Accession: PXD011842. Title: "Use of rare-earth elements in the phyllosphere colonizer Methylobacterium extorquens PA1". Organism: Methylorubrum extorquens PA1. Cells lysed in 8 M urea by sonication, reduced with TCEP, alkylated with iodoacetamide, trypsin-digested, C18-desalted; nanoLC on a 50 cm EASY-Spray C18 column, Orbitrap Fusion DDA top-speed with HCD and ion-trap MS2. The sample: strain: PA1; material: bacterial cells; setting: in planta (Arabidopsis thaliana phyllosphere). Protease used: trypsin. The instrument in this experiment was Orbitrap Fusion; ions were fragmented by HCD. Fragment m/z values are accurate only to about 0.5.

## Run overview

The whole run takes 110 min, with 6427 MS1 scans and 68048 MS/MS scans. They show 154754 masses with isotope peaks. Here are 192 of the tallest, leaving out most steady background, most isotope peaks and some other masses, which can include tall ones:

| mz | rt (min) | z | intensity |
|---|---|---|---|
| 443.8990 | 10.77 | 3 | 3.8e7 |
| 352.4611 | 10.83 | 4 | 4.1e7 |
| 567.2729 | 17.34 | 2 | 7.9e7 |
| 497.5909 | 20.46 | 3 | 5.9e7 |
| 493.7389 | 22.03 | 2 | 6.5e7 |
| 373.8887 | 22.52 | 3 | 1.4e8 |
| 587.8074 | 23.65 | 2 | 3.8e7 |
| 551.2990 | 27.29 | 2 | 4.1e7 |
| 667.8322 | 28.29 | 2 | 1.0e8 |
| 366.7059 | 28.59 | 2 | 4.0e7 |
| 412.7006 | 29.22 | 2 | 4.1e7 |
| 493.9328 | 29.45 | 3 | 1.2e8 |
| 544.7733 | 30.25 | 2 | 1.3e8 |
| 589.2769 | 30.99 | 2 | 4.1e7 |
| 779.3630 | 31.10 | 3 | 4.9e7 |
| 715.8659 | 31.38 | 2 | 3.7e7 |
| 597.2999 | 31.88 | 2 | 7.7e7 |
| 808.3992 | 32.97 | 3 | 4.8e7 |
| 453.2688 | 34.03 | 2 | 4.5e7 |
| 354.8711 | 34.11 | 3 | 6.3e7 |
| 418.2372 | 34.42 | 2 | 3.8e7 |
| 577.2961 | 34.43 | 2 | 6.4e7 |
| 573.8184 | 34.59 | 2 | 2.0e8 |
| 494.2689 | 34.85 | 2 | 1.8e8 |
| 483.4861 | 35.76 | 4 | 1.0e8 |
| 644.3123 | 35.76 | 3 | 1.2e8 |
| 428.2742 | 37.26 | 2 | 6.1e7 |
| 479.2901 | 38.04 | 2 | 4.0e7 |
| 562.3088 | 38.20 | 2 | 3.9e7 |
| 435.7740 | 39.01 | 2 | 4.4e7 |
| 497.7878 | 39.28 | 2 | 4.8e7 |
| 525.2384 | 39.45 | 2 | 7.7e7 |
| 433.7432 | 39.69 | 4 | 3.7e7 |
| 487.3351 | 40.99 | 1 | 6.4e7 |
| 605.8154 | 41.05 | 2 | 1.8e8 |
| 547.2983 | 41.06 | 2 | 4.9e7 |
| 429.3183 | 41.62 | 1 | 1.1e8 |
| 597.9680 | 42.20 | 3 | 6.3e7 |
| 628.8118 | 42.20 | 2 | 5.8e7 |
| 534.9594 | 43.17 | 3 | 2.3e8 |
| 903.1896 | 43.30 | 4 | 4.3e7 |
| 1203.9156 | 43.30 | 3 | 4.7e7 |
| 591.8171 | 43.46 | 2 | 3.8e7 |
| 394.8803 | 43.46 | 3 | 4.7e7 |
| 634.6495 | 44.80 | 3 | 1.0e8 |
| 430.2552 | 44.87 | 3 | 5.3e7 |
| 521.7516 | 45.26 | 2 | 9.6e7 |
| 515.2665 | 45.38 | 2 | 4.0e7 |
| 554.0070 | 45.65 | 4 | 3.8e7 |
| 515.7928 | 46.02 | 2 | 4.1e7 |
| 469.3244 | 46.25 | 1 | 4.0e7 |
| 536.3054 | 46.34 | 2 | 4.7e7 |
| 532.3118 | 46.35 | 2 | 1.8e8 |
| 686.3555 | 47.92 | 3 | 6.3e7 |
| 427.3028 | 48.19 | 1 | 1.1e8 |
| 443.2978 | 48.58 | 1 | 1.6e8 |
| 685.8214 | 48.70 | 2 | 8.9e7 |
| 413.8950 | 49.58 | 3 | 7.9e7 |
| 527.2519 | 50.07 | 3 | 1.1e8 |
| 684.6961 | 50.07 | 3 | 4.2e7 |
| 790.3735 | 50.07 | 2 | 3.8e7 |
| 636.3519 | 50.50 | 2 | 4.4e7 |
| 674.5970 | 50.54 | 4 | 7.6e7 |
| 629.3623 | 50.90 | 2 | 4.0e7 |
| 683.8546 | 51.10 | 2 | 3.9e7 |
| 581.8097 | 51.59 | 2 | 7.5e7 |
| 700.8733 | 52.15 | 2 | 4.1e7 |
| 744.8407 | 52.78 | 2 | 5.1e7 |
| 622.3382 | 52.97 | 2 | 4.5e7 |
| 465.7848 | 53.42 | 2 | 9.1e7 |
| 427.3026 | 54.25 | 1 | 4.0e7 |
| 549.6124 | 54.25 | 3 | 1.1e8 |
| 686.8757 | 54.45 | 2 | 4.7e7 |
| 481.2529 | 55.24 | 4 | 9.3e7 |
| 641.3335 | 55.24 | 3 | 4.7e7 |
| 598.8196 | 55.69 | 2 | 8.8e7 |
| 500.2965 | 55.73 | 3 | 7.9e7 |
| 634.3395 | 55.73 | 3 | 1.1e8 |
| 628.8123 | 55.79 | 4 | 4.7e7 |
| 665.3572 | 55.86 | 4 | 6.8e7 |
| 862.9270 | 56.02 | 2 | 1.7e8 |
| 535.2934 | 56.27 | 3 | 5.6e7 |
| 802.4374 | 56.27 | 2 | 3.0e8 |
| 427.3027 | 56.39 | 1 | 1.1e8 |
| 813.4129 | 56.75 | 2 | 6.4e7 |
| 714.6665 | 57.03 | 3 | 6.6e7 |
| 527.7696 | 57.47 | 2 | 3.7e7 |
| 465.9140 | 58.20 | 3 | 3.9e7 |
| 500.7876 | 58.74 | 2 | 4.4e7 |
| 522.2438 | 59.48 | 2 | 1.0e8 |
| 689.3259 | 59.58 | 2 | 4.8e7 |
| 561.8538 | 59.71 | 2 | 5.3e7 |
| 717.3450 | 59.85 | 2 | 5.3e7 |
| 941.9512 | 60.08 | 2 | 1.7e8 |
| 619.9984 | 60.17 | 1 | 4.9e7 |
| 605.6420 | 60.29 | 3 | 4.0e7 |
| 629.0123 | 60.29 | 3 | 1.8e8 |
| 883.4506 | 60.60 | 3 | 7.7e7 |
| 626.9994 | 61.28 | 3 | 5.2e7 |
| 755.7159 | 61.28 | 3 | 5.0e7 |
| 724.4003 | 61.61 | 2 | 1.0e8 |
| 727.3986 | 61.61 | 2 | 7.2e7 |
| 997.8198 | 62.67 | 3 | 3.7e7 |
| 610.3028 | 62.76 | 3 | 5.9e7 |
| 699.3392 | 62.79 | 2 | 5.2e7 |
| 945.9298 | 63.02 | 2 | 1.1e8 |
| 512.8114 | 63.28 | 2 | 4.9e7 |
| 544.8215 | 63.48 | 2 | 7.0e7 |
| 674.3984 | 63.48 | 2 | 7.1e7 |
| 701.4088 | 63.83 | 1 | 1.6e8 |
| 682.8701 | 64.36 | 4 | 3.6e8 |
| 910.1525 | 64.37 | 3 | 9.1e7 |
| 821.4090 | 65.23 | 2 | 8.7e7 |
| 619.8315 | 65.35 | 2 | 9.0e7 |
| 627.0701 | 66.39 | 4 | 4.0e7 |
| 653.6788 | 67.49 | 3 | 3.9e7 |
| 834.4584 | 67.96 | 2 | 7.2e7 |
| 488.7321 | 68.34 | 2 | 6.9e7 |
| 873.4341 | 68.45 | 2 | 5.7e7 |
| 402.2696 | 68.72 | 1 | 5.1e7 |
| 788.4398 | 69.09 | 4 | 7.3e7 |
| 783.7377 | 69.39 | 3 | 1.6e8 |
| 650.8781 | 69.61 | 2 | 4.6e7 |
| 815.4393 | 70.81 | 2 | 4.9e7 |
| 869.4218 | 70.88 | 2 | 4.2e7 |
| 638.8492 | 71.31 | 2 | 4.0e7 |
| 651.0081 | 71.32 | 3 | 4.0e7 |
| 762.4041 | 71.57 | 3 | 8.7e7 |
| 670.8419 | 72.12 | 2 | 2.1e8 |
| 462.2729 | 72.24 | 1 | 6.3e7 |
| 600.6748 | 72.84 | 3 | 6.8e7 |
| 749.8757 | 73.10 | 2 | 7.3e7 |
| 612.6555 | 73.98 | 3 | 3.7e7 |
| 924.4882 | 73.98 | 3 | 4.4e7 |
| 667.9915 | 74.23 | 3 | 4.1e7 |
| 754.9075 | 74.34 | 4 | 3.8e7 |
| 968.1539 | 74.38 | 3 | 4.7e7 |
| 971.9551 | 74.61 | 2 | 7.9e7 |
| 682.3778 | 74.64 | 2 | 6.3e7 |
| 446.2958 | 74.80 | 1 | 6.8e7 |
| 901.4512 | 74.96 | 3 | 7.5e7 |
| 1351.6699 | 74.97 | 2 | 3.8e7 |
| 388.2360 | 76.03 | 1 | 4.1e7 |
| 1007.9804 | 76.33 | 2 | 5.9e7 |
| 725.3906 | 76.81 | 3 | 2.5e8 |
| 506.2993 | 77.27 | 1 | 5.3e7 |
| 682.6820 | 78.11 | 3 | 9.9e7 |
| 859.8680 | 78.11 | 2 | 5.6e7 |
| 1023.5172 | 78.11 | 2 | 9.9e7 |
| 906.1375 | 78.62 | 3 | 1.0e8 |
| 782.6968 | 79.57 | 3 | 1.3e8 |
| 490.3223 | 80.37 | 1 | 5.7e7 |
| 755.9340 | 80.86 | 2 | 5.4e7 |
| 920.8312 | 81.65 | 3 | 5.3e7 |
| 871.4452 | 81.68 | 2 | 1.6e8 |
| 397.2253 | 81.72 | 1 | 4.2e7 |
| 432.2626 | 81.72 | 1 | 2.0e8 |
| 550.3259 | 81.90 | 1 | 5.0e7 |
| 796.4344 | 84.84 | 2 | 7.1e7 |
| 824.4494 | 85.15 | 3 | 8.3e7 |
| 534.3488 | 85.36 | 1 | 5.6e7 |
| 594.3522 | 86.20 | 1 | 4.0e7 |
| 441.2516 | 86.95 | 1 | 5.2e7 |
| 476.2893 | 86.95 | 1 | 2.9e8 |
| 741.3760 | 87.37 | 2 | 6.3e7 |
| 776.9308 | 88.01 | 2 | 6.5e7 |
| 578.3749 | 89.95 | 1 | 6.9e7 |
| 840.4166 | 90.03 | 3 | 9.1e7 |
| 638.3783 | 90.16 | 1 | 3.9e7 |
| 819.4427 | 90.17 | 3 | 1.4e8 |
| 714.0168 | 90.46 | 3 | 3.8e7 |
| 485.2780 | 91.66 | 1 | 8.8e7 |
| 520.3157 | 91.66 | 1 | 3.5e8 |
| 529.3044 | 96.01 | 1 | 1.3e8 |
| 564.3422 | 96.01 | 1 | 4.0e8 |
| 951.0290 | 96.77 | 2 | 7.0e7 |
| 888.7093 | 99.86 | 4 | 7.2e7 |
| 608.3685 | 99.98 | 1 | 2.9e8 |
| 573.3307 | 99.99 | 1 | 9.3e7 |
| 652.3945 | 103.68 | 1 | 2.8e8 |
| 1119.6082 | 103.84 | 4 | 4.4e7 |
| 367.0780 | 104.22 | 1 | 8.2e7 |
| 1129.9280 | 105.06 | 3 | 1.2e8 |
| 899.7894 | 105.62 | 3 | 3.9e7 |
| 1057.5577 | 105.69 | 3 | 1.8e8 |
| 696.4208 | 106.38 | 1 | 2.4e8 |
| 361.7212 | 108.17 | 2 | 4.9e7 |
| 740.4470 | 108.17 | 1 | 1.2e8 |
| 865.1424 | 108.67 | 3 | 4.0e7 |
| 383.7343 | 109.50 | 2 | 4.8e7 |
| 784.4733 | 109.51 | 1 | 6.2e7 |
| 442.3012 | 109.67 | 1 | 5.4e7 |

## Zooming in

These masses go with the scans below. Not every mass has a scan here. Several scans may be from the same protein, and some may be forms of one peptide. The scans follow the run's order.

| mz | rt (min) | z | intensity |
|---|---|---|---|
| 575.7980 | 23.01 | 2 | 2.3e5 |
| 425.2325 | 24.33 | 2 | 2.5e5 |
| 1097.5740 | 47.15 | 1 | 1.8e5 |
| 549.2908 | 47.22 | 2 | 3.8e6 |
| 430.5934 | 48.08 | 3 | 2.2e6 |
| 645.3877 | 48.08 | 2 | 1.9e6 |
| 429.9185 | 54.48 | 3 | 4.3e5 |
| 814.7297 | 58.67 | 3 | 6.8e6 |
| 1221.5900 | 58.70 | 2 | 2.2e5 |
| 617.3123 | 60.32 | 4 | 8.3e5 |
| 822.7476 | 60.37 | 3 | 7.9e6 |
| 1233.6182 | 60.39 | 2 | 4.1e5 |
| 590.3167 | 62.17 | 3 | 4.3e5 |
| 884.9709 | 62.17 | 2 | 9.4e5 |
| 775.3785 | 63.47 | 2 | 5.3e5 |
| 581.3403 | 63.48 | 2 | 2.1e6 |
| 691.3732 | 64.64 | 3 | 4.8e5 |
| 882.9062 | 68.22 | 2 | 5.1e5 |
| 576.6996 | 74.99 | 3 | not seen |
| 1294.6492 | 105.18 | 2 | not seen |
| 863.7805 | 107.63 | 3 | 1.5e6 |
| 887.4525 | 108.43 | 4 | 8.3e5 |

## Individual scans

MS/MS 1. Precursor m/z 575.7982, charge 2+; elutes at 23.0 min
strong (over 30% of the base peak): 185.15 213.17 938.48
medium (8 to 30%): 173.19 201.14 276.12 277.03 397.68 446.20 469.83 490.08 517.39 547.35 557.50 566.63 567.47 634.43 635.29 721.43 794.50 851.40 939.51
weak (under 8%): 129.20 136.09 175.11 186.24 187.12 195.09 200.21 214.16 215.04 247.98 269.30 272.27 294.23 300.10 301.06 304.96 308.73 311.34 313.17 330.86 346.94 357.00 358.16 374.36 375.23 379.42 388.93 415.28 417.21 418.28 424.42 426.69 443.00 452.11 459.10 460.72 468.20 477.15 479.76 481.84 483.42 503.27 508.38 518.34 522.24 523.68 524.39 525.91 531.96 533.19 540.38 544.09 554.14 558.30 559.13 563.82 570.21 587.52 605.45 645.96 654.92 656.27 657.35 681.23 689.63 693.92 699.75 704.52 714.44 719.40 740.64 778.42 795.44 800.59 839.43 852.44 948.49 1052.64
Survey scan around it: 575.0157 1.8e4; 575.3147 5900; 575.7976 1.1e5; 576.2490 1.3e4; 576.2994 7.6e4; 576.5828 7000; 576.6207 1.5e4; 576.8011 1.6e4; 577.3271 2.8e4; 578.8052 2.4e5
Proposed peptide: VLSGC[+57.0215]STAVTR
Conf.: near certain
Protein: Glutamate and aspartate transporter subunit ATP-binding component of ABC superfamily (gltL, A0A2N9ALT5, Methylorubrum extorquens)
Fragment assignments:
y1	175.11
a2	185.15
b2-H2O	195.09
b2	213.17
a3	272.27
y2	276.12
b3	300.10
y3	375.23
y7++	397.68
y4	446.20
y9++	469.83
b5	517.39
b5 13C	518.34
y5	547.35
prec-H2O++	566.63
y6	634.43
y6 13C	635.29
y7	794.50
y8	851.40
y8 13C	852.44
y9	938.48
y9 13C	939.51

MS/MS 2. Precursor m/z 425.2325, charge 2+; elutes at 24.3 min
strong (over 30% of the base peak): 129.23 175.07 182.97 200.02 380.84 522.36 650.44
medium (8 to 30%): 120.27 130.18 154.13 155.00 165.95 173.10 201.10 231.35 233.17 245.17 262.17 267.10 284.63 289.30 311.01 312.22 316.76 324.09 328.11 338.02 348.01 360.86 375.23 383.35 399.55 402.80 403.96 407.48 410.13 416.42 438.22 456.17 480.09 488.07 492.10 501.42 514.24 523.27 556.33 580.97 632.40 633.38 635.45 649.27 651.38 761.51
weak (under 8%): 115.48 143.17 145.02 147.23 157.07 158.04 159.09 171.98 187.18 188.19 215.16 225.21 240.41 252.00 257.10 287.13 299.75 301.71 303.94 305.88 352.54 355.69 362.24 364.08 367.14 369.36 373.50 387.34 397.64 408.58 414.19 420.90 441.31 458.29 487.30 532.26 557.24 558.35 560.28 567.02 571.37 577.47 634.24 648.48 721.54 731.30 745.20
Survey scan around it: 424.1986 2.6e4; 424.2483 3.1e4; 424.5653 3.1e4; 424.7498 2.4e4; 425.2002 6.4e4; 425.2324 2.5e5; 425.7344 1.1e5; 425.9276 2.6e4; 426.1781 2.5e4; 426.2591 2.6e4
Proposed peptide: AQQFLSR
Conf.: very likely
Protein: Glutamate and aspartate transporter subunit ATP-binding component of ABC superfamily (gltL, A0A2N9ALT5, Methylorubrum extorquens)
Fragment assignments:
y1-H2O	157.07
y1	175.07
b2	200.02
y2-NH3	245.17
y2	262.17
b3	328.11
y3	375.23
y6-H2O++	380.84
prec-H2O++	416.42
b4-NH3	458.29
y4	522.36
y4 13C	523.27
a5	560.28
b5-NH3	571.37
y5-H2O	632.40
y5-NH3	633.38
y5-NH3 13C	634.24
y5	650.44
y5 13C	651.38

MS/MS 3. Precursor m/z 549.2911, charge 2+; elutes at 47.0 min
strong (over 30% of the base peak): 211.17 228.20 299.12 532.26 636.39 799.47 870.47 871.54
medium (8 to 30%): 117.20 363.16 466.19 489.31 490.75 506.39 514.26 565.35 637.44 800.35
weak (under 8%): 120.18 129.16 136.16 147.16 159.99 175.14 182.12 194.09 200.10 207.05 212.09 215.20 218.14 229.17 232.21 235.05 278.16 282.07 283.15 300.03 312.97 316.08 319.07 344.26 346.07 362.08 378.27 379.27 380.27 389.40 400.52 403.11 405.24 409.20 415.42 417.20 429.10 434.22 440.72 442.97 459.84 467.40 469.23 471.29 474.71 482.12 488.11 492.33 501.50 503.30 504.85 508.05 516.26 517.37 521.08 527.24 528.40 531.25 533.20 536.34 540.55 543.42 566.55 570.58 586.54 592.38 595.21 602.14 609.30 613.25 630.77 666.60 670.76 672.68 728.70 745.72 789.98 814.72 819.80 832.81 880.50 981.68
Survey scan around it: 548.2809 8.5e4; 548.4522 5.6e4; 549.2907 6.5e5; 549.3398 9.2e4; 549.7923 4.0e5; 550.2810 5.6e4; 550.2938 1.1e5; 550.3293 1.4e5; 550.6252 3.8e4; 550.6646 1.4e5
Proposed peptide: VQAYAVSFGR
Conf.: near certain
Protein: Catalase-related peroxidase (KEC54_13030, A0AAX3WPH9, Methylorubrum extorquens)
Fragment assignments:
imm(F)	120.18
imm(Y)	136.16
y1	175.14
a2	200.10
b2-NH3	211.17
y2-NH3	215.20
b2	228.20
y2	232.21
b3	299.12
y3	379.27
y4	466.19
y9-H2O++	490.75
b5-NH3	516.26
y5	565.35
y6	636.39
y6 13C	637.44
y7	799.47
y7 13C	800.35
y8	870.47
y8 13C	871.54

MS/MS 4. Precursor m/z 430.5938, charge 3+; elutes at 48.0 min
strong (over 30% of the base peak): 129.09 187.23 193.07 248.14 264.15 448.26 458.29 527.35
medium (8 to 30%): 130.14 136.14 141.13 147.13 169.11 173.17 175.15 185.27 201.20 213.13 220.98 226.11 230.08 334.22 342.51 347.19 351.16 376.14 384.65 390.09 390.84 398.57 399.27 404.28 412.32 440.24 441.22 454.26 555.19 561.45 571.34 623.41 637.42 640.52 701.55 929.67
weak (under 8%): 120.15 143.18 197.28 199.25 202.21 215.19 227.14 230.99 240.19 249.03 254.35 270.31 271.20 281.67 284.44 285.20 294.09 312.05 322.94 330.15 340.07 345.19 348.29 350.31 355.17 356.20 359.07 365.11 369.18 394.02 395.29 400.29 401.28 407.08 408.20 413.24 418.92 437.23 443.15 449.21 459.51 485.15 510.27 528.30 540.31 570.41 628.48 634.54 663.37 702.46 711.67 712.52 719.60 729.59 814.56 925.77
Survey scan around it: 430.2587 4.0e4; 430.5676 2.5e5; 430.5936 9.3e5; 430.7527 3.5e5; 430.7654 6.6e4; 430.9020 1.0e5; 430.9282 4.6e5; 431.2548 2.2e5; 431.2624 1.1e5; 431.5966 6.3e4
Proposed peptide: KTLDLGTLTVTK
Conf.: near certain
Protein: Catalase-related peroxidase (KEC54_13030, A0AAX3WPH9, Methylorubrum extorquens)
Fragment assignments:
y1-H2O	129.09
y1	147.13
b2-NH3	213.13
b2 or y2-H2O	230.08
y2	248.14
y3-NH3	330.15
y3	347.19
b4-H2O	440.24
b4-NH3	441.22
y4	448.26
y4 13C	449.21
b4	458.29
y5	561.45
b5	571.34
b6	628.48

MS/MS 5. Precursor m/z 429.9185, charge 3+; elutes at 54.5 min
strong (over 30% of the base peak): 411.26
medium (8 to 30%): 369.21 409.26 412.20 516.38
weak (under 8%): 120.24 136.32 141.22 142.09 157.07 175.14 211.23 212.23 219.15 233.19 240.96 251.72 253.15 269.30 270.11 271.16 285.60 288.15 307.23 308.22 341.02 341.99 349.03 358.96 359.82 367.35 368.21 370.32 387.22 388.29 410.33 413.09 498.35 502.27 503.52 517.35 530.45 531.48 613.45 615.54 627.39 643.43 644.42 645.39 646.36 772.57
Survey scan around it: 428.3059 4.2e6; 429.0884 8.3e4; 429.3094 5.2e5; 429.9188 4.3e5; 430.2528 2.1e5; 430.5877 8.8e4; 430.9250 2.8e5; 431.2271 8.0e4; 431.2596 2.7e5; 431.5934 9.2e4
Proposed peptide: no confident match

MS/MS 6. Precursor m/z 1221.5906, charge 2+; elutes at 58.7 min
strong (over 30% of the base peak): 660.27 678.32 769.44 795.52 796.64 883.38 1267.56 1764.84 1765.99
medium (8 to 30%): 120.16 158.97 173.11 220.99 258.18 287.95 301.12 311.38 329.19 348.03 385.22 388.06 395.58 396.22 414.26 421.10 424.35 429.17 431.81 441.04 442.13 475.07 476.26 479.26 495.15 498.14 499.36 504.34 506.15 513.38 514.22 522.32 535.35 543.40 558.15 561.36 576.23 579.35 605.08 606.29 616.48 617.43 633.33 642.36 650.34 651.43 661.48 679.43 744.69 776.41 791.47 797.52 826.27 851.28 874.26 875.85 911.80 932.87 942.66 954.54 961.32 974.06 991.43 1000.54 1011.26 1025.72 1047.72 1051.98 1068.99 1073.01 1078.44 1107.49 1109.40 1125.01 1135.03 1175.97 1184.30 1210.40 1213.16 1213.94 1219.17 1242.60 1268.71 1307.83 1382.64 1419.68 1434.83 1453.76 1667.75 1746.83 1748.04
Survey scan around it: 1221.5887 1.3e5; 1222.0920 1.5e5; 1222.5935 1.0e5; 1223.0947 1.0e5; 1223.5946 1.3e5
Proposed peptide: FSDATGVPTIADGAANANPHGMSLK
Conf.: near certain
Protein: Catalase-related peroxidase (KEC54_13030, A0AAX3WPH9, Methylorubrum extorquens)
Fragment assignments:
y3-H2O	329.19
b4	421.10
b5-H2O	504.34
b5	522.32
y5	535.35
b6-H2O	561.36
b6	579.35
a7	650.34
b7-H2O	660.27
b7	678.32
b7 13C	679.43
y7	769.44
y8	883.38
y9	954.54
y13	1267.56
y13 13C	1268.71
y14	1382.64
y15	1453.76
y17	1667.75
y18	1764.84
y18 13C	1765.99

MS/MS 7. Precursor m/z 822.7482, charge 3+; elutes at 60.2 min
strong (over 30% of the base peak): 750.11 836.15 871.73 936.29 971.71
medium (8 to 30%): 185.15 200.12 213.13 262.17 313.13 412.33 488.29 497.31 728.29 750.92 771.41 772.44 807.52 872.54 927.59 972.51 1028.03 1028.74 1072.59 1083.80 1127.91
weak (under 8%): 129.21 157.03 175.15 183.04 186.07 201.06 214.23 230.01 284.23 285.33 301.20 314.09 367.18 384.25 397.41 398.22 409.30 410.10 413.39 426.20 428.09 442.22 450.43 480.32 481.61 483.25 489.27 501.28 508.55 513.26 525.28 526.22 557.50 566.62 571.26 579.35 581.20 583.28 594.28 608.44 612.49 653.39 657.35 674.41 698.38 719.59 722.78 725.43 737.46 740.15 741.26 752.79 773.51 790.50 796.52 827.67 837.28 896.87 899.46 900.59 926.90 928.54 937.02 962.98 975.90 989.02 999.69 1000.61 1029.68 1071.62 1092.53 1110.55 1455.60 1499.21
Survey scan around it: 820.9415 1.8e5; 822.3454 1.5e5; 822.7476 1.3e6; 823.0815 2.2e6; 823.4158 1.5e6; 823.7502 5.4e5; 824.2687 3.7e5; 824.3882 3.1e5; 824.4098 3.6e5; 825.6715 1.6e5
Proposed peptide: VLAQLAEAGDPTNDATKPWPESR
Conf.: near certain
Protein: Catalase-related peroxidase (KEC54_13030, A0AAX3WPH9, Methylorubrum extorquens)
Fragment assignments:
y1	175.15
a2	185.15
b2	213.13
y2	262.17
b3	284.23
b4	412.33
y4	488.29
y4 13C	489.27
a5	497.31
b5	525.28
b6-NH3	579.35
y5-NH3	657.35
y5	674.41
b14++	698.38
b7	725.43
y13++	750.11
y6	771.41
y6 13C	772.44
b8	796.52
y14++	807.52
y15++	836.15
y16++	871.73
y7	899.46
y17++	936.29
y18++	971.71
y8	1000.61
y19++	1028.03
y9	1071.62
y21++	1127.91

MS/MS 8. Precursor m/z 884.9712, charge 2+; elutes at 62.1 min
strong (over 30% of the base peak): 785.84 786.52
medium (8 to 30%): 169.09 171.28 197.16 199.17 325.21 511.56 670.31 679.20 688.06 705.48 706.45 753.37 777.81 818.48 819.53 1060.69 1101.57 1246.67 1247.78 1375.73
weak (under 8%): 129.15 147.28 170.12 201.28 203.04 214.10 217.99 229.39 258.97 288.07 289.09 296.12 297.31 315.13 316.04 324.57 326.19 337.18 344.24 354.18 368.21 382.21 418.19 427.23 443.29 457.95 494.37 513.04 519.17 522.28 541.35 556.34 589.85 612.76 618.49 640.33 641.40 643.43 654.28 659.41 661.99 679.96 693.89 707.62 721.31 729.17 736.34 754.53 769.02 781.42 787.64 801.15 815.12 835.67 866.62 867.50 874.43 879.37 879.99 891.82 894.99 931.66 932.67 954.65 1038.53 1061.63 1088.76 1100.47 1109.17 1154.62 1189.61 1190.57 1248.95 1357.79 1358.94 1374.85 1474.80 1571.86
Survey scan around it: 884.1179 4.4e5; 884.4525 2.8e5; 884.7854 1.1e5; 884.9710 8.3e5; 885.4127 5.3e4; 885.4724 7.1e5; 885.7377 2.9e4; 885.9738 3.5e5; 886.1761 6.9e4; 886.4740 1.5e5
Proposed peptide: VVPVQGEEILSAEEAAK
Conf.: near certain
Protein: Catalase-related peroxidase (KEC54_13030, A0AAX3WPH9, Methylorubrum extorquens)
Fragment assignments:
y1-H2O	129.15
y1	147.28
a2	171.28
b2	199.17
y3	289.09
y4	418.19
y6	618.49
y13++	688.06
y7	705.48
y7 13C	706.45
y15++	785.84
y8	818.48
y8 13C	819.53
y9	931.66
y10	1060.69
y10 13C	1061.63
y11	1189.61
y11 13C	1190.57
y12	1246.67
y13-NH3	1357.79
y13-NH3 13C	1358.94
y13	1374.85

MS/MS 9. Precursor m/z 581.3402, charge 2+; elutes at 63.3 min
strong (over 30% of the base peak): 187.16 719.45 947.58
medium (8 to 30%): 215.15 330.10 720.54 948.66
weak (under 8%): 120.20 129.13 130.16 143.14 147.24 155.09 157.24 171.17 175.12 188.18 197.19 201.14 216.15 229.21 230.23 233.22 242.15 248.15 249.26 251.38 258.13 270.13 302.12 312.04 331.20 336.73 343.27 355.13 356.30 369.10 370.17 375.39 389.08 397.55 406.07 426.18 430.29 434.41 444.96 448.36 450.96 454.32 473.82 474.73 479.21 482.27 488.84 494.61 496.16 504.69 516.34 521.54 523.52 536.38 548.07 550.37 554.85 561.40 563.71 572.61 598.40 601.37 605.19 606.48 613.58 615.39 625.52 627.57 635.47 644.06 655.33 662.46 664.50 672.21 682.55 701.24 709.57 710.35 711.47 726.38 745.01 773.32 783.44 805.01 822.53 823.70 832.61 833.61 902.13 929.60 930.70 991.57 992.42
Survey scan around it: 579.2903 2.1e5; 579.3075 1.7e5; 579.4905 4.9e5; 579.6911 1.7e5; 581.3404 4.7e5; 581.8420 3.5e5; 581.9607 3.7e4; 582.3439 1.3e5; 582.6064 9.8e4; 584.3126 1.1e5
Against scan 4, this peptide measures about 128.09 Da lighter. Shared peaks include scan 4's y1, y2, y4 and y5. Moved by the same mass: scan 4's b4 to 330.10 (b3 here).
Proposed peptide: TLDLGTLTVTK
Conf.: near certain
Protein: Catalase-related peroxidase (KEC54_13030, A0AAX3WPH9, Methylorubrum extorquens)
Fragment assignments:
y1-H2O	129.13
y1	147.24
a2	187.16
b2-H2O	197.19
b2	215.15
y2	248.15
a3	302.12
b3	330.10
y4-H2O	430.29
y4	448.36
b5-H2O	482.27
y5	561.40
b6	601.37
y6	662.46
y7	719.45
y7 13C	720.54
y8	832.61
y8 13C	833.61
y9-H2O	929.60
y9	947.58
y9 13C	948.66

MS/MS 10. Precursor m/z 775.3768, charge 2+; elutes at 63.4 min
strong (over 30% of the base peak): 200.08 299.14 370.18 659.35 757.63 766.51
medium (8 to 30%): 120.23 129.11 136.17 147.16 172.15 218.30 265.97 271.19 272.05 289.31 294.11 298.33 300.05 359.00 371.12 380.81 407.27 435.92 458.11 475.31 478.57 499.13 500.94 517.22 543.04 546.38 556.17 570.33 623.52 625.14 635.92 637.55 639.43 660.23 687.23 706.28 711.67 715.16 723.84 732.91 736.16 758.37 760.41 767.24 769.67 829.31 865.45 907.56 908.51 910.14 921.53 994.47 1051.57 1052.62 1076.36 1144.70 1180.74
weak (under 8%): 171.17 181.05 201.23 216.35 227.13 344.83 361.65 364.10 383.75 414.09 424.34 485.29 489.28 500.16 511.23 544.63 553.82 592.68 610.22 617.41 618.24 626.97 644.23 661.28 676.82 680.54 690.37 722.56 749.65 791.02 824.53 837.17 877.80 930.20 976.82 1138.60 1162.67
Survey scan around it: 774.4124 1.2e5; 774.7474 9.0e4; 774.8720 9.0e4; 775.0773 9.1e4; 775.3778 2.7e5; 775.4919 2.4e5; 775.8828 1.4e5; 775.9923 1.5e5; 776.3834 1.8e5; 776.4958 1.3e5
Proposed peptide: [+43.0058]-GVVAEGSFTPSADAAK
Conf.: very likely
Protein: Catalase-related peroxidase (KEC54_13030, A0AAX3WPH9, Methylorubrum extorquens)
Fragment assignments:
imm(F)	120.23
y1-H2O	129.11
y1	147.16
a2	172.15
b2	200.08
y2	218.30
a3 or y3-H2O	271.19
y3	289.31
b3	299.14
b4	370.18
y8++	380.81
y5	475.31
b5	499.13
b5 13C	500.16
b6	556.17
y7	659.35
y8	760.41
prec-H2O++	766.51
y9	907.56
y9 13C	908.51
y10	994.47
y11	1051.57
y11 13C	1052.62
y12-H2O	1162.67

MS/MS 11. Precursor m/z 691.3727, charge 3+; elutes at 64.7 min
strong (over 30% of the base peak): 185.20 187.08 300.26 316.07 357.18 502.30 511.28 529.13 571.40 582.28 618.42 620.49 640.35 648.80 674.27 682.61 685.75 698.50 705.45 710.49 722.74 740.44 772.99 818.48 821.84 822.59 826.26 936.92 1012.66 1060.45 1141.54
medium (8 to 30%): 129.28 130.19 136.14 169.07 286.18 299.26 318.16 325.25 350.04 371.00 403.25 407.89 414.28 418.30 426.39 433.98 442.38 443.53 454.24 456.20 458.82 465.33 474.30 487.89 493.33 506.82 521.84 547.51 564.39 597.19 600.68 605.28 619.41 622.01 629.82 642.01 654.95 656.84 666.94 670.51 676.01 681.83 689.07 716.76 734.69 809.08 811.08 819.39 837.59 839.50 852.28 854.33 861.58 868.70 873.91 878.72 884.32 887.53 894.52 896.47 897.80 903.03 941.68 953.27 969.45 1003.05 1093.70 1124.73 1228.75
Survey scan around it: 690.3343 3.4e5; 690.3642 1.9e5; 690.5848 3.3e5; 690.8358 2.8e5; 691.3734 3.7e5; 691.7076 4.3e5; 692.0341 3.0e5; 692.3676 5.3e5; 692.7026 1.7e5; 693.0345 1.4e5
Against scan 8, this peptide measures about 303.17 Da heavier. The peaks in common include that scan's y4, y6, y7, y8 and y10. Moved by the same mass: scan 8's b2 to 502.30 (b4 here).
Proposed peptide: FRVVPVQGEEILSAEEAAK
Conf.: near certain
Protein: Catalase-related peroxidase (KEC54_13030, A0AAX3WPH9, Methylorubrum extorquens)
Fragment assignments:
b2-H2O	286.18
b5++	300.26
b6++	350.04
b3	403.25
y4	418.30
b8++	442.38
b4	502.30
b9++	506.82
y5	547.51
b10++	571.40
y6	618.42
y6 13C	619.41
prec-H2O+++	685.75
b6	698.50
y7	705.45
y8	818.48
y8 13C	819.39
b9	1012.66
y10	1060.45
b10	1141.54

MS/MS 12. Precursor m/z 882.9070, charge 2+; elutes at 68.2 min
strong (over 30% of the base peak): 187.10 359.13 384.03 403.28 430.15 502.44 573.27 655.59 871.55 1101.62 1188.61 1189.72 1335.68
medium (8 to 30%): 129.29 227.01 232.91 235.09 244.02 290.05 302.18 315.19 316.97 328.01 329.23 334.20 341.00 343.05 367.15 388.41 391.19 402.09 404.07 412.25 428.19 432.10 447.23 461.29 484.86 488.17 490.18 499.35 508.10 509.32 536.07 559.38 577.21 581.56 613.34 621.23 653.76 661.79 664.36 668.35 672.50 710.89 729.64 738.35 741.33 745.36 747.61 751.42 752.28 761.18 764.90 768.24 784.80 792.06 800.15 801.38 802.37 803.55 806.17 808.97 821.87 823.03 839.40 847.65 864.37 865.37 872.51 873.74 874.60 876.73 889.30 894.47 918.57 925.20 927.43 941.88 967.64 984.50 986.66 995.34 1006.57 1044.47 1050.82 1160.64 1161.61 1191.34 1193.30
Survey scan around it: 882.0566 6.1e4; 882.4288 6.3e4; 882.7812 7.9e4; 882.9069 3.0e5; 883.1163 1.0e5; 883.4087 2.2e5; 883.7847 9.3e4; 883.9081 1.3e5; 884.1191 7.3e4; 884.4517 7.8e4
Proposed peptide: GADDAFSDNAEVAVLDR
Conf.: near certain
Protein: SGNH hydrolase-type esterase domain-containing protein (TK0001_2453, A0A2N9ANZ5, Methylorubrum extorquens)
Fragment assignments:
b3	244.02
y2	290.05
b4	359.13
a5	402.09
y3	403.28
b5-H2O	412.25
b5	430.15
y4	502.44
y5	573.27
b6	577.21
b7	664.36
y12++	668.35
y6	672.50
y7	801.38
y8	872.51
y9	986.66
y10	1101.62
y11	1188.61
y11 13C	1189.72
y12	1335.68

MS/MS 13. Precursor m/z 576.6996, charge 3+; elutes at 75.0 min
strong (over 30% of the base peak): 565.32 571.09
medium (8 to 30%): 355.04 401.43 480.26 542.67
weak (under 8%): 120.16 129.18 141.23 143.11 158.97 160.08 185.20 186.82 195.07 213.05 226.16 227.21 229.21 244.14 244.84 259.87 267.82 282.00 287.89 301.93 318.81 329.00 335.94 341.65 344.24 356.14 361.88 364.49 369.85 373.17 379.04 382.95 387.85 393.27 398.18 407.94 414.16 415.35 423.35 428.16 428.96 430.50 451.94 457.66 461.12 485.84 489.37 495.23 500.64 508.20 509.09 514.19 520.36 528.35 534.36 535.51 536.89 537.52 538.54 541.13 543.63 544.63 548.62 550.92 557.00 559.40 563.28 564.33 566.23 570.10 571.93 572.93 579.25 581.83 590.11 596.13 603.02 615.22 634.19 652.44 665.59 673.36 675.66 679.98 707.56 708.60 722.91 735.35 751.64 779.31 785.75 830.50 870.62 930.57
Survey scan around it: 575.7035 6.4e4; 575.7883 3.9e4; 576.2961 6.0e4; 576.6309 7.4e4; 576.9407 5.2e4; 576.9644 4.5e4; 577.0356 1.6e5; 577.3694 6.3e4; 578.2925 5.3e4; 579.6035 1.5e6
Proposed peptide: unknown

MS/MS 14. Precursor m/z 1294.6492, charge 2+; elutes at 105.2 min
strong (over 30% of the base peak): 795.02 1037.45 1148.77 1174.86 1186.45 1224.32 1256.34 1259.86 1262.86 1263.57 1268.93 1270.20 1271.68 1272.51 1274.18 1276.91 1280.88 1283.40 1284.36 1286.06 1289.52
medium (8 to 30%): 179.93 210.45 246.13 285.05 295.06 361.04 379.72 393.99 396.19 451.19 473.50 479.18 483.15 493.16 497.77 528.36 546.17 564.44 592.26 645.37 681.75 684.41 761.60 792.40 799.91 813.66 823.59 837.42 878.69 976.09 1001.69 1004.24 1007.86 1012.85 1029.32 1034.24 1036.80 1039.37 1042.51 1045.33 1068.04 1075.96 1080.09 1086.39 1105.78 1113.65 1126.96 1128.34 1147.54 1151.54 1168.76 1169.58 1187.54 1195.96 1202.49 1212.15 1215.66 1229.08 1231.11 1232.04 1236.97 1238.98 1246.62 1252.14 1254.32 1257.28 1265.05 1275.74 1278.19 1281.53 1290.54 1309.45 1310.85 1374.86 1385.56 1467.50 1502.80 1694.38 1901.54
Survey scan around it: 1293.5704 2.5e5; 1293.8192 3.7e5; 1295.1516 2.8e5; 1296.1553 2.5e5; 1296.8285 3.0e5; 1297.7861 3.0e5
Proposed peptide: ALLFM[+15.9949]PNALTDGIDVSDDPLIDAR
Conf.: very likely
Protein: Catalase-related peroxidase (KEC54_13030, A0AAX3WPH9, Methylorubrum extorquens)
Fragment assignments:
y2	246.13
y3	361.04
a5	564.44
b5	592.26
y6	684.41
y9	1001.69
b11-NH3	1186.45
b11-NH3 13C	1187.54
y22++	1202.49
y11	1215.66
prec-H2O++	1286.06
y13	1385.56

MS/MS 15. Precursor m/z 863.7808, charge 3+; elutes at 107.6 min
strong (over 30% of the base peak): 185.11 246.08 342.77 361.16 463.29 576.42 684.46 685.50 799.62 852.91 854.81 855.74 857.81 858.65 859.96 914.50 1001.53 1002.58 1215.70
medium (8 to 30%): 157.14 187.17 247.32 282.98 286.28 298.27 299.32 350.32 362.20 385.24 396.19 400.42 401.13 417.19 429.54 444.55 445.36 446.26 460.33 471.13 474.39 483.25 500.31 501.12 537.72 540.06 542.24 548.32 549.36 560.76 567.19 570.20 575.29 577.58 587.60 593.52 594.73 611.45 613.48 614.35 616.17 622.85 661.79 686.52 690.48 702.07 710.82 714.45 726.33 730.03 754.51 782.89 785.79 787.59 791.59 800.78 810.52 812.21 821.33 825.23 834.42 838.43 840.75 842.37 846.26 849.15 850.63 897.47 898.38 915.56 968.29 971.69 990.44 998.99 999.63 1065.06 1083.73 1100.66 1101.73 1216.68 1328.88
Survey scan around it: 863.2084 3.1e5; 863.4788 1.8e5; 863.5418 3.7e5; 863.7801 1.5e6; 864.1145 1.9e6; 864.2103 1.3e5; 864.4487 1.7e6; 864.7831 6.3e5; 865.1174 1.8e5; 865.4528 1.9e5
Proposed peptide: ALLFM[+15.9949]PNALTDGIDVSDDPLIDAR picked at isotope +1
Conf.: likely
Not ruled out: ALLFM[+15.9949]PN[+0.9840]ALTDGIDVSDDPLIDAR (long shot)
The 1 Da shift has two readings: isotope or deamidation.
Protein: Catalase-related peroxidase (KEC54_13030, A0AAX3WPH9, Methylorubrum extorquens)
Fragment assignments for the first candidate:
a2 or y1-H2O	157.14
b2	185.11
y2	246.08
b3	298.27
y6++	342.77
y3	361.16
y3 13C	362.20
b4	445.36
y4	474.39
y6	684.46
y6 13C	685.50
y7	799.62
y8-NH3	897.47
y8-NH3 13C	898.38
y8	914.50
y8 13C	915.56
y19++	998.99
y9	1001.53
y9 13C	1002.58
y10	1100.66
y11	1215.70
y11 13C	1216.68
y12	1328.88

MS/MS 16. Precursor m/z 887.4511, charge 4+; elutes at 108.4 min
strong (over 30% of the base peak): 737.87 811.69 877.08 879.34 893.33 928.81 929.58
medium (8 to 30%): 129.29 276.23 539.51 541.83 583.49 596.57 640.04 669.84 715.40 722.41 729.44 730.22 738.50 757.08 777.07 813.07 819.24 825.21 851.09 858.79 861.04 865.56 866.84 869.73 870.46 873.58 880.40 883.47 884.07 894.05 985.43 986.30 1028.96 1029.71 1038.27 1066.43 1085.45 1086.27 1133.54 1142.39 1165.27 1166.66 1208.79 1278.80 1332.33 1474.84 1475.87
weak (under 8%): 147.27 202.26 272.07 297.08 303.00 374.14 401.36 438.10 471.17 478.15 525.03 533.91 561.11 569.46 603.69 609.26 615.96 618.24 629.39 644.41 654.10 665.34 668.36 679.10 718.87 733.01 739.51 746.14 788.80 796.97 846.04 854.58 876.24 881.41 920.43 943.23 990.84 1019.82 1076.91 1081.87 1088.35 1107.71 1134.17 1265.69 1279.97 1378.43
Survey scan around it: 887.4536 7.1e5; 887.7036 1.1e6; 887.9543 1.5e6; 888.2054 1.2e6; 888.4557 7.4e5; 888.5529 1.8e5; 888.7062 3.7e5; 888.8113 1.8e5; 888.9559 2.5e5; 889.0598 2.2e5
Proposed peptide: FKLGDGSDMDVVLNSLAYFPVATGEEFRDLLK
Conf.: near certain
Protein: Catalase-related peroxidase (KEC54_13030, A0AAX3WPH9, Methylorubrum extorquens)
Fragment assignments:
y1	147.27
b2	276.23
b10++	533.91
b5	561.11
b11++	583.49
b6	618.24
y11++	640.04
y5	644.41
y13++	737.87
y14++	811.69
y15++	893.33
y7	920.43
y16++	928.81
y17++	985.43
b10	1066.43
y20++	1142.39
y11	1278.80
y11 13C	1279.97
y13	1474.84

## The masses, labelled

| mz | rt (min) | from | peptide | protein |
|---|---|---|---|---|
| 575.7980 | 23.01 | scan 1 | VLSGC[+57.0215]STAVTR | gltL |
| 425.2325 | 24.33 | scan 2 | AQQFLSR | gltL |
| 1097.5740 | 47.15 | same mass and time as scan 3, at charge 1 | VQAYAVSFGR | Catalase-related peroxidase (A0AAX3WPH9) |
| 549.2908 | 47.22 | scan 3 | VQAYAVSFGR | Catalase-related peroxidase (A0AAX3WPH9) |
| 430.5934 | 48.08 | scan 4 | KTLDLGTLTVTK | Catalase-related peroxidase (A0AAX3WPH9) |
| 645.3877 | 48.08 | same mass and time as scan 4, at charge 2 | KTLDLGTLTVTK | Catalase-related peroxidase (A0AAX3WPH9) |
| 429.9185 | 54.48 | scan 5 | unknown | - |
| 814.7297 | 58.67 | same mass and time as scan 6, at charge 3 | FSDATGVPTIADGAANANPHGMSLK | Catalase-related peroxidase (A0AAX3WPH9) |
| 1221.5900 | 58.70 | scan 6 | FSDATGVPTIADGAANANPHGMSLK | Catalase-related peroxidase (A0AAX3WPH9) |
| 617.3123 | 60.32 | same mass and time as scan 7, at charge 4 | VLAQLAEAGDPTNDATKPWPESR | Catalase-related peroxidase (A0AAX3WPH9) |
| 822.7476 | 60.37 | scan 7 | VLAQLAEAGDPTNDATKPWPESR | Catalase-related peroxidase (A0AAX3WPH9) |
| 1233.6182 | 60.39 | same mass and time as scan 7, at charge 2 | VLAQLAEAGDPTNDATKPWPESR | Catalase-related peroxidase (A0AAX3WPH9) |
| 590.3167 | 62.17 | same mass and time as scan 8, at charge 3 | VVPVQGEEILSAEEAAK | Catalase-related peroxidase (A0AAX3WPH9) |
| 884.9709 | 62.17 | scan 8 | VVPVQGEEILSAEEAAK | Catalase-related peroxidase (A0AAX3WPH9) |
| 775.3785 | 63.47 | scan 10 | [+43.0058]-GVVAEGSFTPSADAAK | Catalase-related peroxidase (A0AAX3WPH9) |
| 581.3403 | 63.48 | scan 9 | TLDLGTLTVTK | Catalase-related peroxidase (A0AAX3WPH9) |
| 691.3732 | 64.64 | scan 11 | FRVVPVQGEEILSAEEAAK | Catalase-related peroxidase (A0AAX3WPH9) |
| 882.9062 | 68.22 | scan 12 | GADDAFSDNAEVAVLDR | SGNH hydrolase-type esterase domain-containing protein (A0A2N9ANZ5) |
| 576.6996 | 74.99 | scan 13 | unknown | - |
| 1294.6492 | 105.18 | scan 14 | ALLFM[+15.9949]PNALTDGIDVSDDPLIDAR | Catalase-related peroxidase (A0AAX3WPH9) |
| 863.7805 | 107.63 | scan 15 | ALLFM[+15.9949]PNALTDGIDVSDDPLIDAR picked at isotope +1 (uncertain) | Catalase-related peroxidase (A0AAX3WPH9) |
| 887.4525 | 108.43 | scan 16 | FKLGDGSDMDVVLNSLAYFPVATGEEFRDLLK | Catalase-related peroxidase (A0AAX3WPH9) |

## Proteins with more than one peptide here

- Scans 1 and 2: 2 peptides of Glutamate and aspartate transporter subunit ATP-binding component of ABC superfamily (gltL, A0A2N9ALT5, Methylorubrum extorquens). These scans cover residues 32-42 and 248-254 of its 258 residues.
- Scans 3, 4, 6, 7, 8, 9, 10, 11, 14, 15 and 16: 10 peptides of Catalase-related peroxidase (KEC54_13030, A0AAX3WPH9, Methylorubrum extorquens). These scans cover residues 56-71, 89-145, 208-226, 249-283 and 294-327 of its 330 residues.